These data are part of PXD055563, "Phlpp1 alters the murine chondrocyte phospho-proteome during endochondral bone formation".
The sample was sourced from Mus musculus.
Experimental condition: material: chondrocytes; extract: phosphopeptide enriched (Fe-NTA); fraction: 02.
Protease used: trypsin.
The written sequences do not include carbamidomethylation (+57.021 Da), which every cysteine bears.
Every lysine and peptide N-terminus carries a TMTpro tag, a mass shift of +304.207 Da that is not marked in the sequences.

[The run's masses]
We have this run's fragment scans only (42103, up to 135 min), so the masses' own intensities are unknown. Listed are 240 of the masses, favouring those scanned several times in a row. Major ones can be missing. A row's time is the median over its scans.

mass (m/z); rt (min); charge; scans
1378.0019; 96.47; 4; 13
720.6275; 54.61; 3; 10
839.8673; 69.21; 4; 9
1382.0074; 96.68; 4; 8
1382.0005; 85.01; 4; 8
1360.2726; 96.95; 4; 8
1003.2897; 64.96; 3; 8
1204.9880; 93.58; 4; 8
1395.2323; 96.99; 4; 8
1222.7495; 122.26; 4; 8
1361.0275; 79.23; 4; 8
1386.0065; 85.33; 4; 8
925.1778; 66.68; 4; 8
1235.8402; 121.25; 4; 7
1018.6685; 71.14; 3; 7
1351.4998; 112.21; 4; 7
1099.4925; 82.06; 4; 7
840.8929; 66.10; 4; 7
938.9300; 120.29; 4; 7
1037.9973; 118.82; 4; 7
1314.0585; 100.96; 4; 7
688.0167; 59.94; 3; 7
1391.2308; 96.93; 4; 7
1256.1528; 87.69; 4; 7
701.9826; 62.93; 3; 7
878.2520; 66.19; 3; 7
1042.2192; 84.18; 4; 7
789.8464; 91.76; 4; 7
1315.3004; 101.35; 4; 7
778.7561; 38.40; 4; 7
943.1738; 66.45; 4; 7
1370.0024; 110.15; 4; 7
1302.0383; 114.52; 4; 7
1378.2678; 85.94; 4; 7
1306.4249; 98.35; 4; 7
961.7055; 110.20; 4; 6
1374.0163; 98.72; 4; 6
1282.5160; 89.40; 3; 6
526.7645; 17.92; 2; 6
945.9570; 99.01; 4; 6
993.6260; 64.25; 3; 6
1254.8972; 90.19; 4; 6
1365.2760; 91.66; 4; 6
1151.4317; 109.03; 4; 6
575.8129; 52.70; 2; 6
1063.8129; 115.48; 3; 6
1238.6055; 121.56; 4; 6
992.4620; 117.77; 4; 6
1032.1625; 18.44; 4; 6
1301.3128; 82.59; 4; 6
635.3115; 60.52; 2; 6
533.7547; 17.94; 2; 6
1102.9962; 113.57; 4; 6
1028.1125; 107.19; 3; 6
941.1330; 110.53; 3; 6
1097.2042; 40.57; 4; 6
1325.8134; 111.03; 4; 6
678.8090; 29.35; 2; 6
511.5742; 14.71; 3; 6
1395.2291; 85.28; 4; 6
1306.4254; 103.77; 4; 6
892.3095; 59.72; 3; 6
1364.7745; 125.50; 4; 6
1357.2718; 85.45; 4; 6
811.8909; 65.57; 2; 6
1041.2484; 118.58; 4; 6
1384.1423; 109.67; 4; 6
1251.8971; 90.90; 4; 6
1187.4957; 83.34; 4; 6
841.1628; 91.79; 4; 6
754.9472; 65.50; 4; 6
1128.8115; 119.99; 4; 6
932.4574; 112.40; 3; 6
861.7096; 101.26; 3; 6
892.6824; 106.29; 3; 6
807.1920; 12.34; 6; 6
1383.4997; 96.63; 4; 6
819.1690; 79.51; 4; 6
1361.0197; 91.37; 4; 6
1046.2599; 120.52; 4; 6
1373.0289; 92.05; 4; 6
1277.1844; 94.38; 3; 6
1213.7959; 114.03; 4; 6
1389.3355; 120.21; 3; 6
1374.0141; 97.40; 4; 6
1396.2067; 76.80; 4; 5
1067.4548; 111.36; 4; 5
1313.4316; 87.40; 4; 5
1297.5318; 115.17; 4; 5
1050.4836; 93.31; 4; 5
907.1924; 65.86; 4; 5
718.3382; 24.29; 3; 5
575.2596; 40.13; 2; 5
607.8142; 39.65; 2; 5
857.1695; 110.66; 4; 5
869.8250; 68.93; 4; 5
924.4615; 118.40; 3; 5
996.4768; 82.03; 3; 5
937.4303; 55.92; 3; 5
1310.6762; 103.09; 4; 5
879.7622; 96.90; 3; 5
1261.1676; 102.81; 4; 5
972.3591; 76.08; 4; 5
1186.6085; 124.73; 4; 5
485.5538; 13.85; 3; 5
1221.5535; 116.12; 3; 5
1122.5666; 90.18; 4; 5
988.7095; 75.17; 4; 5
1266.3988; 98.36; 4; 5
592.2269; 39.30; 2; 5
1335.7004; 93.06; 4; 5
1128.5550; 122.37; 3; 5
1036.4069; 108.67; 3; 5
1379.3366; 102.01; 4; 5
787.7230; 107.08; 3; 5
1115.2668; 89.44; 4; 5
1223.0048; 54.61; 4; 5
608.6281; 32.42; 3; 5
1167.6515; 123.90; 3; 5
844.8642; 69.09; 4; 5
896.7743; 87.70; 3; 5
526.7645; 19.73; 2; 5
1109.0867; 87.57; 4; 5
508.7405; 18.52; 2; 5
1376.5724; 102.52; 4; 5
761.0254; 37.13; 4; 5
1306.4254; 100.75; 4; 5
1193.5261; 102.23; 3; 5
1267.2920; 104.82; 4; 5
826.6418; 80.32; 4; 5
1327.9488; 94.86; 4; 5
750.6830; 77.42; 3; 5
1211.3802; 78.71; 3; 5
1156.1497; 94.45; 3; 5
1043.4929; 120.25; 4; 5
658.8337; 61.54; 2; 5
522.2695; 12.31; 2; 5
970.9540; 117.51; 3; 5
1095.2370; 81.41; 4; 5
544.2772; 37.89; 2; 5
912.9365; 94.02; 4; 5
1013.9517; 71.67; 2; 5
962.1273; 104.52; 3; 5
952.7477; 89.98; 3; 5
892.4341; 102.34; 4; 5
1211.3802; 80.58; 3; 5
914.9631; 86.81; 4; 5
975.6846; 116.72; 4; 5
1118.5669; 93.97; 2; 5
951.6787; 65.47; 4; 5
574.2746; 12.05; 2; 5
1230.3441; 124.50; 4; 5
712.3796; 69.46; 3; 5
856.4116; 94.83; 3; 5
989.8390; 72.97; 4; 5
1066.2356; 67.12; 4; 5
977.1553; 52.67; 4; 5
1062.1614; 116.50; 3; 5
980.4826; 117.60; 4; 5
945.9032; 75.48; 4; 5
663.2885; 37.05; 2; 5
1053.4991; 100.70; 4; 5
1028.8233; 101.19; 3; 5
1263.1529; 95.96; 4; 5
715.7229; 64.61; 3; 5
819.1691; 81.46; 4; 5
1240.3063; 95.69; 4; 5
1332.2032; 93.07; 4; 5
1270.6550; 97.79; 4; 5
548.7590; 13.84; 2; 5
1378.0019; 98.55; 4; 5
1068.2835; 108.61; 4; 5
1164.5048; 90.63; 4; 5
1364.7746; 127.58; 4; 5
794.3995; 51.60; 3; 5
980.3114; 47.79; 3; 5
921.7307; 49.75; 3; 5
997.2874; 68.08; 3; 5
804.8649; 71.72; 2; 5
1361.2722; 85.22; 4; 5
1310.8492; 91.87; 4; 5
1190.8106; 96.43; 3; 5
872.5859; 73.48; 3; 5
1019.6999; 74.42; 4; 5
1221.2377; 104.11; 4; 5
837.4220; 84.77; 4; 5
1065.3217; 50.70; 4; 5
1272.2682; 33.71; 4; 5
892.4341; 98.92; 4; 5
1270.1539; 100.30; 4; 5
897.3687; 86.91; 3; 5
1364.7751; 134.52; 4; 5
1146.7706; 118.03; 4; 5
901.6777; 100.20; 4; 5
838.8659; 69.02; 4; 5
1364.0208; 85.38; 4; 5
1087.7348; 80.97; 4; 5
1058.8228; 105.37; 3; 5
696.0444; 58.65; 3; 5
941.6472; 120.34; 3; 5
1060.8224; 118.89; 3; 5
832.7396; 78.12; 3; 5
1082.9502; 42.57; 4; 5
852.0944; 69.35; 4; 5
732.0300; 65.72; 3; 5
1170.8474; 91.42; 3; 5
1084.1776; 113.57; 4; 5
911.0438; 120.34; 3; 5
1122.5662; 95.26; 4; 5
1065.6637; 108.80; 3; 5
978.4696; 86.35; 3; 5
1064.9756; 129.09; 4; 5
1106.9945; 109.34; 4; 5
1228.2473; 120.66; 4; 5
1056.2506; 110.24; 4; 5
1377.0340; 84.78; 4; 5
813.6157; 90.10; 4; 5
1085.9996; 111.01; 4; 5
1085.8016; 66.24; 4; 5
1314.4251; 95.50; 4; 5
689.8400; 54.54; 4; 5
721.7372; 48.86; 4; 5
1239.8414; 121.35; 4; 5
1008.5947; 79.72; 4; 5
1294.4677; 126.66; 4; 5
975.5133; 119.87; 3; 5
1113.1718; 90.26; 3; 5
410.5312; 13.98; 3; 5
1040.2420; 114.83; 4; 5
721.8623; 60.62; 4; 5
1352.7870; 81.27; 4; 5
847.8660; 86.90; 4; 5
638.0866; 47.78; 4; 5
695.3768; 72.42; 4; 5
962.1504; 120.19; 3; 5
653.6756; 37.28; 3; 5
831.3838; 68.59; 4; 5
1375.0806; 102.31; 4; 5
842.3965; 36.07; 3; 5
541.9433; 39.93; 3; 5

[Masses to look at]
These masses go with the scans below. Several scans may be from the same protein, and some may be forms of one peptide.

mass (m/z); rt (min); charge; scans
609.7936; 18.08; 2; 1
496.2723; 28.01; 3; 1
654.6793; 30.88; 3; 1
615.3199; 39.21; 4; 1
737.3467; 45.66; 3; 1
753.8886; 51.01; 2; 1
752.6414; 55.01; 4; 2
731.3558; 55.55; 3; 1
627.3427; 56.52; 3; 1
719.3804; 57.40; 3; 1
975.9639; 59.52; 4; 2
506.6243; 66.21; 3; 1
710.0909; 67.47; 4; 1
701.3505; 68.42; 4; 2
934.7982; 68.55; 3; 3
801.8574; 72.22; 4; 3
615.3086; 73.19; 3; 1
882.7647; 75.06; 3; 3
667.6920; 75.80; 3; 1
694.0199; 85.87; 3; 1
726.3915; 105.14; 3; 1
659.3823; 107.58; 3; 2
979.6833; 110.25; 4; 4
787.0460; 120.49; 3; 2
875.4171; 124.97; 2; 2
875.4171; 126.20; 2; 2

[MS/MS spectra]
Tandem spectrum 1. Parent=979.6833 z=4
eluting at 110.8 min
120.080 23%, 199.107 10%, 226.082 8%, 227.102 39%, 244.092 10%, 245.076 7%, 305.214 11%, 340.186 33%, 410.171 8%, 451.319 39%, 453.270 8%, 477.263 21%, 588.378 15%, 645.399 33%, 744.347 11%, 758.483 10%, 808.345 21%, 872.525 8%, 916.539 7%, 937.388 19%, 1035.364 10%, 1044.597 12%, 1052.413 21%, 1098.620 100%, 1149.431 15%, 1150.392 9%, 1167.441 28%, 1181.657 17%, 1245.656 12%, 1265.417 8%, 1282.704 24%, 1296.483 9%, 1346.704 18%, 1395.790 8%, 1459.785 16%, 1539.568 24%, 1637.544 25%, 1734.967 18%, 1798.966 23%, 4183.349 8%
Sequence: GDM[Oxidation]S[Phospho]DEDDENEFFDAPEIITM[Oxidation]PENLGHK
Confidence: 99%
Ions assigned: y(1) (451.319), y(2) (588.378), y(3) (645.399), y(4) (758.483), y(5) (872.525), y(7) (1098.620), y(8) (1245.656), y(9) (1346.704), y(10) (1459.785), y(13) (1798.966), b(2) (477.263), b(6) (1035.364), b(7) (1150.392), b(8) (1265.417), b(11) (1637.544), y(8)-CH4SO (1181.657), y(9)-CH4SO (1282.704), y(10)-CH4SO (1395.790), y(13)-CH4SO (1734.967), b(5)-H3PO4 (808.345), b(6)-H3PO4 (937.388), b(7)-H3PO4 (1052.413), b(8)-H3PO4 (1167.441), b(9)-H3PO4 (1296.483), b(11)-H3PO4 (1539.568), int. PE-CO (199.107), int. EN-H2O (226.082), int. PE (227.102), int. EN (244.092), int. DE (245.076), int. PEI (340.186), int. FFD (410.171), int. PEII (453.270), immonium F (120.080), intact tag (305.214)

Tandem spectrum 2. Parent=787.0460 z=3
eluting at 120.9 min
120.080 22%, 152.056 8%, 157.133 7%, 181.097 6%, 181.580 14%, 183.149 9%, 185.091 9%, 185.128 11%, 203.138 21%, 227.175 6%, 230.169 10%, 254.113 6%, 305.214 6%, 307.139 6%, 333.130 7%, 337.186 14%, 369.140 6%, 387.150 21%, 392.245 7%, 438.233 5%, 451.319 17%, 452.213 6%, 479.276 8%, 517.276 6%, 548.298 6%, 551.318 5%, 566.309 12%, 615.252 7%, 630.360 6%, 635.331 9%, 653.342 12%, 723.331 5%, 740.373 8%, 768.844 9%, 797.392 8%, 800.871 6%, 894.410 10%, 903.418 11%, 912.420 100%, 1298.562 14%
Sequence: SSSSSGDPSSDPLGS[Phospho]PTLLAL
Confidence: 80%
Runners-up: SSSSSGDPSSDPLGSPT[Phospho]LLAL (prob. 10%)
Ions assigned (best match): y(2) (203.138), b(1) (392.245), b(2) (479.276), b(3) (566.309), b(4) (653.342), b(5) (740.373), b(6) (797.392), b(7) (912.420), b(11) (1298.562), y(2)-H2O (185.128), b(3)-H2O (548.298), b(4)-H2O (635.331), b(7)-H2O (894.410), int. PS (185.091), int. LL (227.175), int. DPSS (387.150), intact tag (305.214)

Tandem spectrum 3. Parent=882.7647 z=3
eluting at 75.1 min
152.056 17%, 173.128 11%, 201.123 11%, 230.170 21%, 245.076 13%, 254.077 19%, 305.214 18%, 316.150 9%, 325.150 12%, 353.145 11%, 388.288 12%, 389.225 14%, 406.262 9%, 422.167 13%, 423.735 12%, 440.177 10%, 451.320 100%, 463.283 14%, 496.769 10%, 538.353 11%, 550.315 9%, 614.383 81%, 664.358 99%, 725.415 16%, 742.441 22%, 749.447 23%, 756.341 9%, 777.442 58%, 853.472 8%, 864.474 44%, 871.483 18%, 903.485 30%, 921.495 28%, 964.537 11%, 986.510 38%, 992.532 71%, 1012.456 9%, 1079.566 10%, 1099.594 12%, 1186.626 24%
Sequence: TGSNISGASS[Phospho]DVSLDEQYK
Confidence: 95%
Ions assigned: y(1) (451.320), y(2) (614.383), y(3) (742.441), y(4) (871.483), y(5) (986.510), y(6) (1099.594), y(7) (1186.626), b(1) (406.262), b(2) (463.283), b(3) (550.315), b(4) (664.358), b(5) (777.442), b(6) (864.474), b(7) (921.495), b(8) (992.532), b(9) (1079.566), y(3)-NH3 (725.415), y(4)-H2O (853.472), b(7)-H2O (903.485), a(5) (749.447), a(8) (964.537), int. IS-CO (173.128), int. IS (201.123), int. DE (245.076), int. SLD (316.150), intact tag (305.214)

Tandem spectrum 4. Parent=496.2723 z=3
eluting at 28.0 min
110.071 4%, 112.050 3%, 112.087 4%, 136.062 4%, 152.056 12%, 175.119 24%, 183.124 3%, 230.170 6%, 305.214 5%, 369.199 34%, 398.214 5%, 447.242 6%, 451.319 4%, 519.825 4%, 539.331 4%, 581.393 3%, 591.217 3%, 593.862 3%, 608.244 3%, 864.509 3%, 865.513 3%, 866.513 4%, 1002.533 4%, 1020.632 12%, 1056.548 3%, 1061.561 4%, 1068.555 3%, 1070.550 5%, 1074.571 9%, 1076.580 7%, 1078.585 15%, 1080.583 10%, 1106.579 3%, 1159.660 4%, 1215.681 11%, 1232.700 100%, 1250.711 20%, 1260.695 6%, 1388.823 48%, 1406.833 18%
Sequence: KVS[Phospho]DGHR
Confidence: 65%
Ions assigned: y(1) (175.119), y(3) (369.199), b(4)-H3PO4 (1020.632), b(5)-H3PO4(2+) (539.331), immonium H (110.071), immonium R-NH3 (112.087), intact tag (305.214)

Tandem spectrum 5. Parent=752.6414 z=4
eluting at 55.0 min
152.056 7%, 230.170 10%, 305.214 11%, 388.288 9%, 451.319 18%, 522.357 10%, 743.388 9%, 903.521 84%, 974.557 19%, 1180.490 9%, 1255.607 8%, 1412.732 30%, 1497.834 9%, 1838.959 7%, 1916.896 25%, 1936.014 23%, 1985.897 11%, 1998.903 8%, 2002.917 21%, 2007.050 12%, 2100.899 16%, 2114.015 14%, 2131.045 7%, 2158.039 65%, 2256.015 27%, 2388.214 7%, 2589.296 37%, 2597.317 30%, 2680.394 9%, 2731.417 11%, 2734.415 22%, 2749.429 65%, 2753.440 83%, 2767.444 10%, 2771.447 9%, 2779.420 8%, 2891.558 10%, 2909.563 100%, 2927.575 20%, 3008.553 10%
Sequence: VVREDAPPEDKESES[Phospho]EAK
Confidence: 50%
Runners-up: VVREDAPPEDKES[Phospho]ESEAK (prob. 40%)
Ions assigned (best match): y(1) (451.319), y(2) (522.357), b(5) (903.521), b(6) (974.557), b(10) (1412.732), y(8)-H3PO4 (1497.834), y(11)-H3PO4 (1838.959), y(12)-H3PO4 (1936.014), y(13)-H3PO4 (2007.050), b(16)-H3PO4 (2388.214), intact tag (305.214)

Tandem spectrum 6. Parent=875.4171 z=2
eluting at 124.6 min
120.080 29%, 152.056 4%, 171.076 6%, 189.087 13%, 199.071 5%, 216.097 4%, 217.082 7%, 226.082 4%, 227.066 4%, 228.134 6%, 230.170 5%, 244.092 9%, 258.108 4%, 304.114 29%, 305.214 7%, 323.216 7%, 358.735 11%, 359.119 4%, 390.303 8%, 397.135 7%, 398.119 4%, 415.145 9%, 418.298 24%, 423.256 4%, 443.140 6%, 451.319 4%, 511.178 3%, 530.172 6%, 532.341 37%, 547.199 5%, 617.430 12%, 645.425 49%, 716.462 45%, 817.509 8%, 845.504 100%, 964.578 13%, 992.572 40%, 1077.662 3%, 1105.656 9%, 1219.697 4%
Sequence: LNLAEFLNEDT[Phospho]S
Confidence: 60%
Runners-up: LNLAEFLNEDTS[Phospho] (prob. 40%)
Ions assigned (best match): b(1) (418.298), b(2) (532.341), b(3) (645.425), b(4) (716.462), b(5) (845.504), b(6) (992.572), b(7) (1105.656), b(8) (1219.697), y(2)-H3PO4 (189.087), y(3)-H3PO4 (304.114), y(5)-H3PO4 (547.199), a(1) (390.303), a(3) (617.430), a(5) (817.509), a(6) (964.578), a(7) (1077.662), int. NE-CO (216.097), int. NE-H2O (226.082), int. NL (228.134), int. NE (244.092), int. NED (359.119), immonium F (120.080), intact tag (305.214)

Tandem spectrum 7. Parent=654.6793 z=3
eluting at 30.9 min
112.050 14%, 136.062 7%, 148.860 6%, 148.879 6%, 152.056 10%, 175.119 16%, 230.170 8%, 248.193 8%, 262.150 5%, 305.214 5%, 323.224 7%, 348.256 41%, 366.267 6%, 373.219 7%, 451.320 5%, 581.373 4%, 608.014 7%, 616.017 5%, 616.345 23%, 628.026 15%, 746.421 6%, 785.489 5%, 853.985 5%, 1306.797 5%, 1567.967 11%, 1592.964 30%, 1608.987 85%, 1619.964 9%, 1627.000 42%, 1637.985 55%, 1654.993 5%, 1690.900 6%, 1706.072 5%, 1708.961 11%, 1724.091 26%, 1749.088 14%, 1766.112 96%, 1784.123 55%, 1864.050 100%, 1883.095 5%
Sequence: RPRPSEVPAQS[Phospho]PTR
Confidence: 40%
Runners-up: RPRPS[Phospho]EVPAQSPTR (prob. 15%)
Ions assigned (best match): y(1) (175.119), y(3) (373.219), b(11)-H3PO4(2+) (746.421), intact tag (305.214)

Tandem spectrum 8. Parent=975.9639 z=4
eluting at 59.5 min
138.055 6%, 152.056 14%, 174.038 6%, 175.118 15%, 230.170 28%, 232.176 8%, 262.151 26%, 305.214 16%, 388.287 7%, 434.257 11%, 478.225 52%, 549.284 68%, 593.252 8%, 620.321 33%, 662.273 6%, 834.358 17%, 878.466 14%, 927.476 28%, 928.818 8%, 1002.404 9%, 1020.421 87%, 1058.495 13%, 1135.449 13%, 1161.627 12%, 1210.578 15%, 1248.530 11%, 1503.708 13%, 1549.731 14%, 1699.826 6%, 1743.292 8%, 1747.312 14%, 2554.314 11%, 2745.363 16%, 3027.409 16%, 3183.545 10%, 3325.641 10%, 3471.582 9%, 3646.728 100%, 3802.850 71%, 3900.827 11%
Sequence: EDAPPEDKESESEAKLDGETAS[Phospho]DSESR
Confidence: 90%
Runners-up: EDAPPEDKESESEAKLDGET[Phospho]ASDSESR (prob. 5%)
Ions assigned (best match): y(1) (175.118), y(2) (262.151), y(4) (478.225), y(5) (593.252), b(1) (434.257), b(2) (549.284), b(3) (620.321), b(7) (1058.495), y(6)-H3PO4 (662.273), y(8)-H3PO4 (834.358), y(10)-H3PO4 (1020.421), y(11)-H3PO4 (1135.449), y(12)-H3PO4 (1248.530), y(20)-H3PO4 (2745.363), y(24)-H3PO4 (3183.545), b(23)-H3PO4 (3325.641), b(24)-NH3(2+) (1747.312), prec (3900.827), intact tag (305.214)

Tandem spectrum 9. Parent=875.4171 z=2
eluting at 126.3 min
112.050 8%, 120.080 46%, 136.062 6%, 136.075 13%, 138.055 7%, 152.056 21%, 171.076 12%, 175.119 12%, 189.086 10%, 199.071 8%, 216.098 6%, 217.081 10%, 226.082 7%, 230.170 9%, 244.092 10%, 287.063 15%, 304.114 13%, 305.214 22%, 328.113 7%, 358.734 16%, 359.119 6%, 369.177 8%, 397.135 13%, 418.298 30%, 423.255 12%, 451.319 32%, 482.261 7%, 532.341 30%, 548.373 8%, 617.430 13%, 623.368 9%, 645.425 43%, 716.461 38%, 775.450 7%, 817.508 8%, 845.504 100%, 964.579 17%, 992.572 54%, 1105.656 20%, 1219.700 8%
Sequence: LNLAEFLNEDT[Phospho]S
Confidence: 70%
Runners-up: LNLAEFLNEDTS[Phospho] (prob. 30%)
Ions assigned (best match): y(2) (287.063), b(1) (418.298), b(2) (532.341), b(3) (645.425), b(4) (716.461), b(5) (845.504), b(6) (992.572), b(7) (1105.656), b(8) (1219.700), y(2)-H3PO4 (189.086), y(3)-H3PO4 (304.114), a(3) (617.430), a(5) (817.508), a(6) (964.579), int. NE-CO (216.098), int. NE-H2O (226.082), int. NE (244.092), int. NED (359.119), immonium F (120.080), intact tag (305.214)

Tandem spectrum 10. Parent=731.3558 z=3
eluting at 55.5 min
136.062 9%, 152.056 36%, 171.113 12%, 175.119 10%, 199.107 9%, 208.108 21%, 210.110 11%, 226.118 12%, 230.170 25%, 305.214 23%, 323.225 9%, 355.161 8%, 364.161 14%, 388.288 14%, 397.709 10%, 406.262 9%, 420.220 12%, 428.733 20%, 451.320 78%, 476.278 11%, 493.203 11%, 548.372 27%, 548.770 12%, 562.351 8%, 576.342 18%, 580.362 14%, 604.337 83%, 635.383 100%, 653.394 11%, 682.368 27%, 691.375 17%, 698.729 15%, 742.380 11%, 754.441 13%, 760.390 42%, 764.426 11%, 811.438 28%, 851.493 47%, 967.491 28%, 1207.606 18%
Sequence: no peptide assigned

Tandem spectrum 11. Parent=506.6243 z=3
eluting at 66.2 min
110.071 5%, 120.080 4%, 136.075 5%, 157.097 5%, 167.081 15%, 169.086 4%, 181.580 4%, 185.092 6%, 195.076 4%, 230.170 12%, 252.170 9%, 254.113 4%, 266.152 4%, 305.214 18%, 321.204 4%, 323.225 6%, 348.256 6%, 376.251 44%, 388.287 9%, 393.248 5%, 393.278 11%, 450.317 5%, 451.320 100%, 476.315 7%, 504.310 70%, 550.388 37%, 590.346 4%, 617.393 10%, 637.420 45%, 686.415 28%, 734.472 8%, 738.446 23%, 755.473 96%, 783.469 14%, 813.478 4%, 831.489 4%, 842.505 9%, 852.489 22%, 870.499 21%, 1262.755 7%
Sequence: AQLS[Phospho]PSVK
Confidence: 99%
Ions assigned: y(1) (451.320), y(2) (550.388), y(3) (637.420), y(4) (734.472), b(1) (376.251), b(2) (504.310), b(3) (617.393), b(4)-H3PO4 (686.415), b(5)-H3PO4 (783.469), b(6)-H3PO4 (870.499), a(1) (348.256), a(2) (476.315), int. PS-CO (157.097), int. PS-H2O (167.081), int. PS (185.092), intact tag (305.214)

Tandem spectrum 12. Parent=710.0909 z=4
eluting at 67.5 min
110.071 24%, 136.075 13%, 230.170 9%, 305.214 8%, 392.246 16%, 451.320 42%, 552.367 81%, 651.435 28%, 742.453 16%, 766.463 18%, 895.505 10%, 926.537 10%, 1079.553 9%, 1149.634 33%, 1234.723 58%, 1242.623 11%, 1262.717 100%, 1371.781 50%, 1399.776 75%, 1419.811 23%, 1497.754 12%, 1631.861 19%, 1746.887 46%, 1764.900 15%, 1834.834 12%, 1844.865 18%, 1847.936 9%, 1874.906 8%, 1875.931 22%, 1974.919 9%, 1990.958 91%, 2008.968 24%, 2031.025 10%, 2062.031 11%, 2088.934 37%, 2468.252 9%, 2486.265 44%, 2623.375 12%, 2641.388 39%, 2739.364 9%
Sequence: SPPRPSPGS[Phospho]LHYS[Phospho]DEDVTK
Confidence: 75%
Runners-up: SPPRPS[Phospho]PGSLHYS[Phospho]DEDVTK (prob. 20%)
Ions assigned (best match): y(1) (451.320), y(2) (552.367), y(3) (651.435), y(4) (766.463), y(5) (895.505), b(1) (392.246), b(4) (742.453), b(6) (926.537), b(11) (1497.754), y(7)-H3PO4 (1079.553), y(8)-H3PO4 (1242.623), b(9)-H3PO4 (1149.634), b(10)-H3PO4 (1262.717), b(11)-H3PO4 (1399.776), b(14)-H3PO4 (1844.865), b(16)-H3PO4 (2088.934), immonium H (110.071), immonium Y (136.075), intact tag (305.214)

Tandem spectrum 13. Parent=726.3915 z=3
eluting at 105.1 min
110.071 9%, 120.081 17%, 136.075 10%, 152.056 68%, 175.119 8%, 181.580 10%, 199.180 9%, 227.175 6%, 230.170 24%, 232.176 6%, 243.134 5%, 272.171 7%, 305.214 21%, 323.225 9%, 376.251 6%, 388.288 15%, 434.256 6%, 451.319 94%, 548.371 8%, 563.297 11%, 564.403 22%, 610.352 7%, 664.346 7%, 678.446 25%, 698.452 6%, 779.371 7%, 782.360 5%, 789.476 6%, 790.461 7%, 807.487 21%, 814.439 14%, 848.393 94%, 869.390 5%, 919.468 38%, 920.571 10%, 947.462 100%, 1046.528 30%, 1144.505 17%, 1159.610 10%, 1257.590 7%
Sequence: EETDS[Phospho]VVLIENLK
Confidence: 99%
Ions assigned: y(1) (451.319), y(2) (564.403), y(3) (678.446), y(4) (807.487), y(5) (920.571), b(1) (434.256), b(2) (563.297), b(3) (664.346), b(4) (779.371), b(7) (1144.505), b(8) (1257.590), y(4)-H2O (789.476), y(4)-NH3 (790.461), b(5)-H3PO4 (848.393), b(6)-H3PO4 (947.462), b(7)-H3PO4 (1046.528), b(8)-H3PO4 (1159.610), int. LI-CO (199.180), int. LI (227.175), int. IE (243.134), intact tag (305.214)

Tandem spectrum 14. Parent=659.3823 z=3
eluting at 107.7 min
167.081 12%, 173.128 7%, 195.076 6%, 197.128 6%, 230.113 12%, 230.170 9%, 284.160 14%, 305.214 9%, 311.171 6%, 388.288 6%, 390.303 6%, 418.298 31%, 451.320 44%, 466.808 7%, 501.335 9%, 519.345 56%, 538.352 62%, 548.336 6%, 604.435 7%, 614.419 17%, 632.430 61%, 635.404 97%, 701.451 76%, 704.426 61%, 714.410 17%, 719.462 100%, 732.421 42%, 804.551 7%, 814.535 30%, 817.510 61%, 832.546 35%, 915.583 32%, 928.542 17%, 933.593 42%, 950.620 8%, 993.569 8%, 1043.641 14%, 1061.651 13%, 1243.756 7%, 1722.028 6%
Sequence: LTISLTQLS[Phospho]PSK
Confidence: 99%
Ions assigned: y(1) (451.320), y(2) (538.352), y(3) (635.404), b(1) (418.298), b(2) (519.345), b(3) (632.430), b(4) (719.462), b(5) (832.546), b(6) (933.593), b(7) (1061.651), y(4)-H3PO4 (704.426), y(5)-H3PO4 (817.510), b(2)-H2O (501.335), b(3)-H2O (614.419), b(4)-H2O (701.451), b(5)-H2O (814.535), b(6)-H2O (915.583), b(7)-H2O (1043.641), b(9)-H3PO4 (1243.756), a(1) (390.303), a(3) (604.435), a(5) (804.551), int. TQ (230.113), intact tag (305.214)

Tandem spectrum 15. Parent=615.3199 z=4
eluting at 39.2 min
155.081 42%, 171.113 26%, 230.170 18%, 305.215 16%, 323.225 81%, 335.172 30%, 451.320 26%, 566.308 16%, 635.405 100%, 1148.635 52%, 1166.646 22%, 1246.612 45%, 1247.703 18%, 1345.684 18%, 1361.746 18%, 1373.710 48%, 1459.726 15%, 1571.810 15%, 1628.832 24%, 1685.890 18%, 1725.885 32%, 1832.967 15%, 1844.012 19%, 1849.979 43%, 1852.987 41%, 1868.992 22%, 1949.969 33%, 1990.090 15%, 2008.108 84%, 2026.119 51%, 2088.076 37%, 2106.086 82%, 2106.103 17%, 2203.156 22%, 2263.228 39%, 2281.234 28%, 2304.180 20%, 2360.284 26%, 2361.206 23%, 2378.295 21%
Sequence: PGPTPSGTNVGSSGRS[Phospho]PSK
Confidence: 55%
Runners-up: PGPT[Phospho]PSGTNVGSSGRSPSK (prob. 10%); PGPTPSGTNVGSS[Phospho]GRSPSK (prob. 10%); PGPTPSGTNVGS[Phospho]SGRSPSK (prob. 10%)
Ions assigned (best match): y(1) (451.320), y(3) (635.405), y(9) (1246.612), y(10) (1345.684), y(11) (1459.726), y(9)-H3PO4 (1148.635), y(10)-H3PO4 (1247.703), y(11)-H3PO4 (1361.746), b(16)-H3PO4 (1725.885), intact tag (305.215)

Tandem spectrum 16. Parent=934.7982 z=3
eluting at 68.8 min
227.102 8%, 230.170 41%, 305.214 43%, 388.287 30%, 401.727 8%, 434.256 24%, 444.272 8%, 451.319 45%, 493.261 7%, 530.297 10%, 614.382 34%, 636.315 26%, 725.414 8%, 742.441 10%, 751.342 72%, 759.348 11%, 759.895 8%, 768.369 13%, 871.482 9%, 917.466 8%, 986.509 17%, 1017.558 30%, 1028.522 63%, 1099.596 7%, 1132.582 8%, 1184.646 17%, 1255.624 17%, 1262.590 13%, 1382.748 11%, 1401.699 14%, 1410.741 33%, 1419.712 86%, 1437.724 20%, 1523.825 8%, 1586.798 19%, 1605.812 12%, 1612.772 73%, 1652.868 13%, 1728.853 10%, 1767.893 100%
Against scan 3, this peptide measures about 156.10 Da heavier. The peaks in common include scan 3's y(1), y(2), y(3), y(4), y(5) and y(6).
Sequence: RT[Phospho]GSNISGASSDVSLDEQYK
Confidence: 60%
Runners-up: RTGS[Phospho]NISGASSDVSLDEQYK (prob. 35%)
Ions assigned (best match): y(1) (451.319), y(2) (614.382), y(3) (742.441), y(4) (871.482), y(5) (986.509), y(6) (1099.596), b(12)(2+) (759.348), y(3)-NH3 (725.414), b(4)-H2O (768.369), b(5)-H3PO4(2+) (401.727), b(8)-H3PO4(2+) (530.297), b(12)-H3PO4 (1419.712), b(13)-H3PO4(2+) (759.895), b(14)-H3PO4 (1605.812), b(16)-H3PO4(2+) (917.466), prec(2+) (1401.699), intact tag (305.214)

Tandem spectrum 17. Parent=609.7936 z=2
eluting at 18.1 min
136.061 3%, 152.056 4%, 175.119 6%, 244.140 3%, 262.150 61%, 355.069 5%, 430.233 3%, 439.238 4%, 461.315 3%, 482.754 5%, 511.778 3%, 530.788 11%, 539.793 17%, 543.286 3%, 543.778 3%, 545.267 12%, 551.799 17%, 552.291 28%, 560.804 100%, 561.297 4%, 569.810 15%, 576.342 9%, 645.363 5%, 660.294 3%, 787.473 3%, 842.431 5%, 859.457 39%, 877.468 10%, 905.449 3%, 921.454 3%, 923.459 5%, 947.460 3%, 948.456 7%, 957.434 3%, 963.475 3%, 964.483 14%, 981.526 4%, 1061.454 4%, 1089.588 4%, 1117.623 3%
Sequence: RDS[Phospho]VDSR
Confidence: 99%
Ions assigned: y(1) (175.119), y(2) (262.150), b(1) (461.315), b(2) (576.342), b(5) (957.434), y(2)-H2O (244.140), y(5)-H3PO4 (545.267), y(6)-H3PO4 (660.294), b(3)-H3PO4 (645.363), b(5)-H3PO4 (859.457), b(5)-H3PO4(2+) (430.233), prec-H3PO4(2+) (560.804)

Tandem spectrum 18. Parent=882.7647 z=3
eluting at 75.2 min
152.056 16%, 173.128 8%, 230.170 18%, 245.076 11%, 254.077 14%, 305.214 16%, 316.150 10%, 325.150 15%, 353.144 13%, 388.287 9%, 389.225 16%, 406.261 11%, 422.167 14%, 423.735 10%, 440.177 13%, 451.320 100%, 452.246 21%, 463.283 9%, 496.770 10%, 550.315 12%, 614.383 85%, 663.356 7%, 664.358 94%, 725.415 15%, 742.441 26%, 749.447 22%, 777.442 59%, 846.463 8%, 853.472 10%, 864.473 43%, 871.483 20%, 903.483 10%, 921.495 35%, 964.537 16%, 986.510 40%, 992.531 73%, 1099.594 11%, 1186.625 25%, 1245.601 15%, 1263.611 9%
The same precursor as scan 3 and at about the same time. The peaks in common include that scan's b(8), y(1), y(2), y(3), y(4), y(5), y(6) and y(7).
Sequence: TGSNISGASS[Phospho]DVSLDEQYK
Confidence: 70%
Runners-up: TGSNISGAS[Phospho]SDVSLDEQYK (prob. 30%)
Ions assigned (best match): y(1) (451.320), y(2) (614.383), y(3) (742.441), y(4) (871.483), y(5) (986.510), y(6) (1099.594), y(7) (1186.625), b(1) (406.261), b(2) (463.283), b(3) (550.315), b(4) (664.358), b(5) (777.442), b(6) (864.473), b(7) (921.495), b(8) (992.531), y(3)-NH3 (725.415), y(4)-H2O (853.472), b(6)-H2O (846.463), b(7)-H2O (903.483), b(11)-H3PO4 (1263.611), a(5) (749.447), a(8) (964.537), int. DE (245.076), int. SLD (316.150), intact tag (305.214)

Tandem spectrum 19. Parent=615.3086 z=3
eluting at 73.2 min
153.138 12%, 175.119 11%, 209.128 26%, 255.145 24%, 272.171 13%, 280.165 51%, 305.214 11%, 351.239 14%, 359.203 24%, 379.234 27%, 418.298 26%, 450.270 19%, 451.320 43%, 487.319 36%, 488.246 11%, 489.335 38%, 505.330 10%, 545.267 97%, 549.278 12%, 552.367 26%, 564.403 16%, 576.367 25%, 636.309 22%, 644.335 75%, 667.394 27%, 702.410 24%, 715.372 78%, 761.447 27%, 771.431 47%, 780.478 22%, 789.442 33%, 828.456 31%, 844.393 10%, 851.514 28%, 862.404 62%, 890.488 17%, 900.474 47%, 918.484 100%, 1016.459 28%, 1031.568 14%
Sequence: LASGS[Phospho]SELAVGESPR
Confidence: 70%
Runners-up: LASGSS[Phospho]ELAVGESPR (prob. 25%)
Ions assigned (best match): y(1) (175.119), y(2) (272.171), y(3) (359.203), y(4) (488.246), y(5) (545.267), y(6) (644.335), y(7) (715.372), y(8) (828.456), b(1) (418.298), b(2) (489.335), b(3) (576.367), b(7) (1016.459), y(2)-NH3 (255.145), b(5)-H3PO4 (702.410), b(6)-H3PO4 (789.442), b(7)-H3PO4 (918.484), b(8)-H3PO4 (1031.568), intact tag (305.214)

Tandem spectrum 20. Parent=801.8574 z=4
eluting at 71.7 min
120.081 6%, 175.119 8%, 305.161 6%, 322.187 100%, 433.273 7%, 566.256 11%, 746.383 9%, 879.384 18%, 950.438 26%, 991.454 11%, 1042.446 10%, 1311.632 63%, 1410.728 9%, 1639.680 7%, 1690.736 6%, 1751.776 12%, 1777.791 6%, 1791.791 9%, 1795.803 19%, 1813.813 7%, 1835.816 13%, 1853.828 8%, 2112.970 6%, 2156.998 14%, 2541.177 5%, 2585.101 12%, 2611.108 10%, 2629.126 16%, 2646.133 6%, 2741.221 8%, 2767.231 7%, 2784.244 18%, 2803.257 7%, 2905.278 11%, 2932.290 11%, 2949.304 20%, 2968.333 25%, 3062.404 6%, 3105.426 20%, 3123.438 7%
Sequence: QASDEDFRTS[Phospho]QEDLRYPTDEDFR
Confidence: 60%
Runners-up: QASDEDFRT[Phospho]SQEDLRYPTDEDFR (prob. 30%)
Ions assigned (best match): y(1) (175.119), y(2) (322.187), y(4) (566.256), y(7) (879.384), y(8) (1042.446), y(10) (1311.632), b(1) (433.273), b(6) (950.438), y(2)-NH3 (305.161), y(15)-H3PO4 (1853.828), y(17)-H3PO4 (2156.998), b(13)-H3PO4 (1795.803), b(19)-H3PO4 (2541.177), immonium F (120.081)

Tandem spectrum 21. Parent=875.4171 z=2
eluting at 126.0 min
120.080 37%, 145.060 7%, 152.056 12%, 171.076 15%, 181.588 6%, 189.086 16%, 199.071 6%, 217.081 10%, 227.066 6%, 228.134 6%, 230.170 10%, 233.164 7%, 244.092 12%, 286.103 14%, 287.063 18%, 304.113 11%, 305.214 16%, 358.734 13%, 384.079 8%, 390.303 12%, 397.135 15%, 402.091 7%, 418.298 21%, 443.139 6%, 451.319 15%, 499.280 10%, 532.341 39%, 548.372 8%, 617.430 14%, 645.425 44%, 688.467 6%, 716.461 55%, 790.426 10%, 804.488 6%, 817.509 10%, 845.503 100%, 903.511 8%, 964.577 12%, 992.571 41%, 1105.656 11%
Sequence: LNLAEFLNEDTS[Phospho]
Confidence: 70%
Runners-up: LNLAEFLNEDT[Phospho]S (prob. 25%)
Ions assigned (best match): y(2) (287.063), y(3) (402.091), b(1) (418.298), b(2) (532.341), b(3) (645.425), b(4) (716.461), b(5) (845.503), b(6) (992.571), b(7) (1105.656), y(2)-H3PO4 (189.086), y(3)-H3PO4 (304.113), y(3)-H2O (384.079), a(1) (390.303), a(3) (617.430), a(4) (688.467), a(5) (817.509), a(6) (964.577), int. DT-H2O (199.071), int. DT (217.081), int. NL (228.134), int. NE (244.092), immonium F (120.080), intact tag (305.214)

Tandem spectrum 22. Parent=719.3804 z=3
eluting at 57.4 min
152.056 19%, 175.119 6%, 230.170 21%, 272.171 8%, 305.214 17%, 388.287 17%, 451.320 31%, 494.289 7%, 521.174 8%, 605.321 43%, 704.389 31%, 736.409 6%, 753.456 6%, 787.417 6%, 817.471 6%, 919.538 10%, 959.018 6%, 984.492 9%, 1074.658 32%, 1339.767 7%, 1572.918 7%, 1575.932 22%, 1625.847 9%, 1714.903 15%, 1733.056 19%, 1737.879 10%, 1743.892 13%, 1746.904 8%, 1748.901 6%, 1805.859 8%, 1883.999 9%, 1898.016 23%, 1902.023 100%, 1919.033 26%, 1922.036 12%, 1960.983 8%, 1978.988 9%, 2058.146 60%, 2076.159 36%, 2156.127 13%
Sequence: no reliable match

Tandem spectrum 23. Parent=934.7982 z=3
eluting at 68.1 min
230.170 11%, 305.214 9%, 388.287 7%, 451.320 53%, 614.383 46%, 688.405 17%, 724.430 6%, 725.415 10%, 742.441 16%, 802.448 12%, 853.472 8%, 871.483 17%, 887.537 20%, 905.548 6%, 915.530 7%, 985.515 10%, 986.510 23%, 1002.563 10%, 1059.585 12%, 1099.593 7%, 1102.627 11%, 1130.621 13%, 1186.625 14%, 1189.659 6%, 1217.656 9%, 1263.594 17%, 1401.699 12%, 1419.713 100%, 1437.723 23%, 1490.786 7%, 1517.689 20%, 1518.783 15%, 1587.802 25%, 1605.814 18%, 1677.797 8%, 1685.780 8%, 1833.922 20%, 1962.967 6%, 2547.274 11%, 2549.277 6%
Against scan 3, this peptide measures about 156.10 Da heavier. The peaks in common include scan 3's y(1), y(2), y(3), y(4), y(5), y(6) and y(7).
Sequence: RTGS[Phospho]NISGASSDVSLDEQYK
Confidence: 70%
Runners-up: RT[Phospho]GSNISGASSDVSLDEQYK (prob. 25%); RTGSNIS[Phospho]GASSDVSLDEQYK (prob. 5%)
Ions assigned (best match): y(1) (451.320), y(2) (614.383), y(3) (742.441), y(4) (871.483), y(5) (986.510), y(6) (1099.593), y(7) (1186.625), b(12) (1517.689), y(3)-H2O (724.430), y(3)-NH3 (725.415), y(4)-H2O (853.472), b(4)-H3PO4 (688.405), b(5)-H3PO4 (802.448), b(6)-H3PO4 (915.530), b(7)-H3PO4 (1002.563), b(8)-H3PO4 (1059.585), b(9)-H3PO4 (1130.621), b(10)-H3PO4 (1217.656), b(12)-H3PO4 (1419.713), b(13)-H3PO4 (1518.783), b(14)-H3PO4 (1605.814), b(14)-H2O (1685.780), b(16)-H3PO4 (1833.922), b(17)-H3PO4 (1962.967), prec(2+) (1401.699), intact tag (305.214)

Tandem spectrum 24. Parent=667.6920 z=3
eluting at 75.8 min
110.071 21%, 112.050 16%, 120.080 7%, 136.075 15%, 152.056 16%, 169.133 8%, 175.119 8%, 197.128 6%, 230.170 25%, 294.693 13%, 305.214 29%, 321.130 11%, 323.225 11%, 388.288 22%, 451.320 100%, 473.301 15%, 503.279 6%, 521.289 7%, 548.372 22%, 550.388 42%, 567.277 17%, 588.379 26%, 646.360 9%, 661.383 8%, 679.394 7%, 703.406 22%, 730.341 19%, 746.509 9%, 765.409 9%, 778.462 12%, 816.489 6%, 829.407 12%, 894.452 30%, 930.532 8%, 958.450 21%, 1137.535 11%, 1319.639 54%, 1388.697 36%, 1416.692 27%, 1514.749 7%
Sequence: M[Oxidation]DYVEINIDHK
Confidence: 99%
Ions assigned: y(1) (451.320), y(2) (588.379), y(2)(2+) (294.693), y(3) (703.406), y(4) (816.489), y(5) (930.532), b(2) (567.277), b(3) (730.341), b(4) (829.407), b(5) (958.450), b(2)-CH4SO (503.279), b(4)-CH4SO (765.409), b(5)-CH4SO (894.452), prec-CH4SO(3+) (646.360), immonium H (110.071), immonium Y (136.075), intact tag (305.214)

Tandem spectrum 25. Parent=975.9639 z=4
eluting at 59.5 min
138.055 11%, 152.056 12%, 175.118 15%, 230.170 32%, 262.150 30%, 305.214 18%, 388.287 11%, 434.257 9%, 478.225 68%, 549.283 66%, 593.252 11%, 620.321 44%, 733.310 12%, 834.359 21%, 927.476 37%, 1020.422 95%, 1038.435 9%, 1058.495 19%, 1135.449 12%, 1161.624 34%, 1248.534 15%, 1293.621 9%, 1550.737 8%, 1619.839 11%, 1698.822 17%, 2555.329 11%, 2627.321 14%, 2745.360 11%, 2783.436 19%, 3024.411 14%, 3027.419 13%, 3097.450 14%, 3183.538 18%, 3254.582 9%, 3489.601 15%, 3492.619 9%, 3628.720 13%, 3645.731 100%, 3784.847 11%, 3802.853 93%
Same precursor as scan 8 and at about the same time. Shared peaks include that scan's b(1), b(2), b(3), b(7), y(1), y(2), y(4) and y(5).
Sequence: EDAPPEDKESESEAKLDGETAS[Phospho]DSESR
Confidence: 95%
Ions assigned: y(1) (175.118), y(2) (262.150), y(4) (478.225), y(5) (593.252), b(1) (434.257), b(2) (549.283), b(3) (620.321), b(7) (1058.495), b(9) (1619.839), b(15) (2555.329), b(17) (2783.436), y(7)-H3PO4 (733.310), y(8)-H3PO4 (834.359), y(10)-H3PO4 (1020.422), y(11)-H3PO4 (1135.449), y(12)-H3PO4 (1248.534), y(20)-H3PO4 (2745.360), y(24)-H3PO4 (3183.538), y(25)-H3PO4 (3254.582), b(24)-H2O (3492.619), b(26)-H3PO4 (3628.720), intact tag (305.214)

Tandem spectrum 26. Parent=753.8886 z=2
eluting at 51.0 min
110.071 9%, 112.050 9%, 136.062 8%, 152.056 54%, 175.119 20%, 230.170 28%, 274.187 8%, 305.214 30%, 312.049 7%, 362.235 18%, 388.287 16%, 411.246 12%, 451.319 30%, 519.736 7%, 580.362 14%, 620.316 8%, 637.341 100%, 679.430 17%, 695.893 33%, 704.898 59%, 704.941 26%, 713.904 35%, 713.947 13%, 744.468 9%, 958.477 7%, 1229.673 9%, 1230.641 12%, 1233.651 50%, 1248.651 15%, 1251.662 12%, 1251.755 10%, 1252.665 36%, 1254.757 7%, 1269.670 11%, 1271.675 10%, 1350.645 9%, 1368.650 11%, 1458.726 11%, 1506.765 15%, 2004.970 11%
Sequence: GPSS[Phospho]DVEK
Confidence: 55%
Runners-up: GPS[Phospho]SDVEK (prob. 45%)
Ions assigned (best match): y(1) (451.319), y(2) (580.362), y(3) (679.430), b(1) (362.235), b(7)-H3PO4 (958.477), prec-H3PO4(2+) (704.898), prec (1506.765), intact tag (305.214)

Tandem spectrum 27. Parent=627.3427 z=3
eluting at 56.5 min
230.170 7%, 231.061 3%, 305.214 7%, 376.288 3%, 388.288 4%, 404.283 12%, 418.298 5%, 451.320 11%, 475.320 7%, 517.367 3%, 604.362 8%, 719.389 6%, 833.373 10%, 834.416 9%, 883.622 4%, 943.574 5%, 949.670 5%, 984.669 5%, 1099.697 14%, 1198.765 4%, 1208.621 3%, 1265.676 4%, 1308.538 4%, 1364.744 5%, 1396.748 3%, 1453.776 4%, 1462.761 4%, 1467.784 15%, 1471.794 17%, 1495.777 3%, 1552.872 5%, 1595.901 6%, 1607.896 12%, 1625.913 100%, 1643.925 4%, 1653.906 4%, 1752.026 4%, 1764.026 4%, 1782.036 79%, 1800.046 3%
Sequence: LVKPSSSSS[Phospho]GSR
Confidence: 20%
Runners-up: LVKPSSSS[Phospho]SGSR (prob. 15%); LVKPSSS[Phospho]SSGSR (prob. 15%); LVKPSSSSSGS[Phospho]R (prob. 15%)
Ions assigned (best match): b(1) (418.298), b(2) (517.367), b(3) (949.670), y(9)-H3PO4 (833.373), y(10)-H3PO4 (1265.676), y(11)-H3PO4 (1364.744), b(11)-H3PO4 (1607.896), intact tag (305.214)

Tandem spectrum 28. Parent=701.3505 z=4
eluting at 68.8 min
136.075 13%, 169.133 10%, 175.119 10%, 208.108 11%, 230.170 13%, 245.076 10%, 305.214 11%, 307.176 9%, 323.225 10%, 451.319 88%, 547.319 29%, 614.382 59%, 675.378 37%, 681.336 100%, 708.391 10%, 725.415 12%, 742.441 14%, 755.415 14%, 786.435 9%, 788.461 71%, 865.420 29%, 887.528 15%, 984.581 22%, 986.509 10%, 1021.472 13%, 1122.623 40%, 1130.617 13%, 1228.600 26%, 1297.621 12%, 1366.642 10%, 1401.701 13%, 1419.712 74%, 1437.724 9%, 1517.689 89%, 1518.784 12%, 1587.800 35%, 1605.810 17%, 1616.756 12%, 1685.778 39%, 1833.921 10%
Relative to scan 3, the neutral mass is about 156.10 Da heavier. Shared peaks include that scan's y(1), y(2), y(3) and y(5).
Sequence: RTGSNIS[Phospho]GASSDVSLDEQYK
Confidence: 65%
Runners-up: RTGS[Phospho]NISGASSDVSLDEQYK (prob. 20%)
Ions assigned (best match): y(1) (451.319), y(2) (614.382), y(3) (742.441), y(5) (986.509), b(9) (1228.600), b(12) (1517.689), b(13) (1616.756), y(3)-NH3 (725.415), b(9)-H3PO4 (1130.617), b(10)-H2O (1297.621), b(12)-H3PO4 (1419.712), b(13)-H3PO4 (1518.784), b(14)-H3PO4 (1605.810), b(14)-H2O (1685.778), b(16)-H3PO4 (1833.921), int. DE (245.076), immonium Y (136.075), intact tag (305.214)

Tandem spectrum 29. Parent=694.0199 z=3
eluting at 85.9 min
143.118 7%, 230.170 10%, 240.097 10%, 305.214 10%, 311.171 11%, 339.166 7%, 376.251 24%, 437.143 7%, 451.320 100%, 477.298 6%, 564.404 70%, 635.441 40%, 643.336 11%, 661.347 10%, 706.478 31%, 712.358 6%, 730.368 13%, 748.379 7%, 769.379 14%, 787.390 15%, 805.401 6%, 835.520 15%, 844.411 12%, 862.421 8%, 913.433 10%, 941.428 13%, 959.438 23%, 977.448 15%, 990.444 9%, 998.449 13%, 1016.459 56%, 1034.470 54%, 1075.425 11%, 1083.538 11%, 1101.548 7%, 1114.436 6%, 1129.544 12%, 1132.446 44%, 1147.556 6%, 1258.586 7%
Sequence: ATS[Phospho]DSGGDGLEAALK
Confidence: 70%
Runners-up: ATSDS[Phospho]GGDGLEAALK (prob. 25%)
Ions assigned (best match): y(1) (451.320), y(2) (564.404), y(3) (635.441), y(4) (706.478), y(5) (835.520), b(1) (376.251), b(2) (477.298), b(8) (1075.425), b(9) (1132.446), b(4)-H3PO4 (661.347), b(5)-H3PO4 (748.379), b(6)-H3PO4 (805.401), b(7)-H3PO4 (862.421), b(8)-H3PO4 (977.448), b(9)-H3PO4 (1034.470), b(9)-H2O (1114.436), b(10)-H3PO4 (1147.556), intact tag (305.214)

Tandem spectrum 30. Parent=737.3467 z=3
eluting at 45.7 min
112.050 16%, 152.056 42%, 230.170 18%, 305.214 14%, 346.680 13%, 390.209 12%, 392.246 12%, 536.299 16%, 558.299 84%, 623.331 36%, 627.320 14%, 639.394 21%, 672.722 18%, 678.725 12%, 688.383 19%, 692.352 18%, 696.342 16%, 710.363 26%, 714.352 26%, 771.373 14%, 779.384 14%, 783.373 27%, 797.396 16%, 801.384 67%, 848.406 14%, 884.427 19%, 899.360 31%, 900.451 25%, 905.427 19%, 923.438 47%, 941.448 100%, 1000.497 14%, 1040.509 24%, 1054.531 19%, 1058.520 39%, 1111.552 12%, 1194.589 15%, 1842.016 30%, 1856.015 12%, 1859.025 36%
Sequence: SSGSSSSGLGTVSSS[Phospho]PASQR
Confidence: 98%
Ions assigned: y(3) (390.209), y(5) (558.299), y(8) (899.360), b(1) (392.246), b(3) (536.299), b(4) (623.331), b(5) (710.363), b(6) (797.396), b(7) (884.427), b(8) (941.448), b(9) (1054.531), b(10) (1111.552), y(6)-H3PO4 (627.320), y(7)-H3PO4 (714.352), y(8)-H3PO4 (801.384), y(9)-H3PO4 (900.451), y(11)-H3PO4 (1058.520), b(5)-H2O (692.352), b(6)-H2O (779.384), b(8)-H2O (923.438), b(11)-H2O (1194.589), intact tag (305.214)

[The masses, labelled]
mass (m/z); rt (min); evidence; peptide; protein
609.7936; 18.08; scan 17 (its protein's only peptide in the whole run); RDS[Phospho]VDSR; Tcea3 (rests on one peptide)
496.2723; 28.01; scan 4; KVS[Phospho]DGHR (uncertain); Bod1l, if the peptide is right
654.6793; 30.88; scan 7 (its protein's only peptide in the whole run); RPRPSEVPAQS[Phospho]PTR (only a guess); Ankrd27, if the peptide is right (rests on one peptide)
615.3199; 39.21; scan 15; PGPTPSGTNVGSSGRS[Phospho]PSK (site uncertain); Sec61b
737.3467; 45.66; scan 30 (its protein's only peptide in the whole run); SSGSSSSGLGTVSSS[Phospho]PASQR; Phf8 (rests on one peptide)
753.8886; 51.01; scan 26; GPSS[Phospho]DVEK (site uncertain); Hdlbp
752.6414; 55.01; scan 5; VVREDAPPEDKESES[Phospho]EAK (site uncertain); Cds2
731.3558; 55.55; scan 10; not assigned; -
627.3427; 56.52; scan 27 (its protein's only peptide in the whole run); LVKPSSSSS[Phospho]GSR (only a guess); Clmp, if the peptide is right (rests on one peptide)
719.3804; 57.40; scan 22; not assigned; -
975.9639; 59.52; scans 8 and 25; EDAPPEDKESESEAKLDGETAS[Phospho]DSESR; Cds2
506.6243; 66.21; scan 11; AQLS[Phospho]PSVK; Bod1l
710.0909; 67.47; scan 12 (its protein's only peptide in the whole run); SPPRPSPGS[Phospho]LHYS[Phospho]DEDVTK (site uncertain); Sdk2 (rests on one peptide)
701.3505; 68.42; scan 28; RTGSNIS[Phospho]GASSDVSLDEQYK (site uncertain); Osbp
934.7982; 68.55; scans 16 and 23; RTGS[Phospho]NISGASSDVSLDEQYK (site uncertain); Osbp
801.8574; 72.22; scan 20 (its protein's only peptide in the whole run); QASDEDFRTS[Phospho]QEDLRYPTDEDFR (site uncertain); Rbm12b1 (rests on one peptide)
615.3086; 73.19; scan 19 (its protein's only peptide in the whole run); LASGS[Phospho]SELAVGESPR (site uncertain); Snx7 (rests on one peptide)
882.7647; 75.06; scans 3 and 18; TGSNISGASS[Phospho]DVSLDEQYK; Osbp
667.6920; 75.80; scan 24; M[Oxidation]DYVEINIDHK; Hdlbp
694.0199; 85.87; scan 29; ATS[Phospho]DSGGDGLEAALK (site uncertain); Bod1l
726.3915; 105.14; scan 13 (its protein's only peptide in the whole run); EETDS[Phospho]VVLIENLK; Il13ra1 (rests on one peptide)
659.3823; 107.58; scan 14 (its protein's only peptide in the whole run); LTISLTQLS[Phospho]PSK; Fmn1 (rests on one peptide)
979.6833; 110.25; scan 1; GDM[Oxidation]S[Phospho]DEDDENEFFDAPEIITM[Oxidation]PENLGHK; Osbp
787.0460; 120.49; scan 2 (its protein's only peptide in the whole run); SSSSSGDPSSDPLGS[Phospho]PTLLAL (site uncertain); Fosl1 (rests on one peptide)
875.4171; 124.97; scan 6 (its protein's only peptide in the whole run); LNLAEFLNEDT[Phospho]S (site uncertain); Ncapg (rests on one peptide)
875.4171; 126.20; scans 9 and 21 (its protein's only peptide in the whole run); LNLAEFLNEDTS[Phospho] (site uncertain); Ncapg (rests on one peptide)

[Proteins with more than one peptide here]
- Scans 1, 3, 16, 18, 23 and 28: 3 peptides of Oxysterol-binding protein 1 (Osbp, Q3B7Z2). These scans cover residues 346-393 of its 805 residues.
- Scans 5, 8 and 25: 2 peptides of Phosphatidate cytidylyltransferase 2 (Cds2, Q99L43). These scans cover residues 8-37 of its 444 residues.
- Scans 11 and 29: 2 peptides of Biorientation of chromosomes in cell division protein 1-like 1 (Bod1l, E9Q6J5). These scans cover residues 260-274 and 2997-3004 of its 3032 residues. Scan 4 may belong here too.
- Scans 24 and 26: 2 peptides of Vigilin (Hdlbp, Q8VDJ3). These scans cover residues 435-445 and 704-711 of its 1268 residues.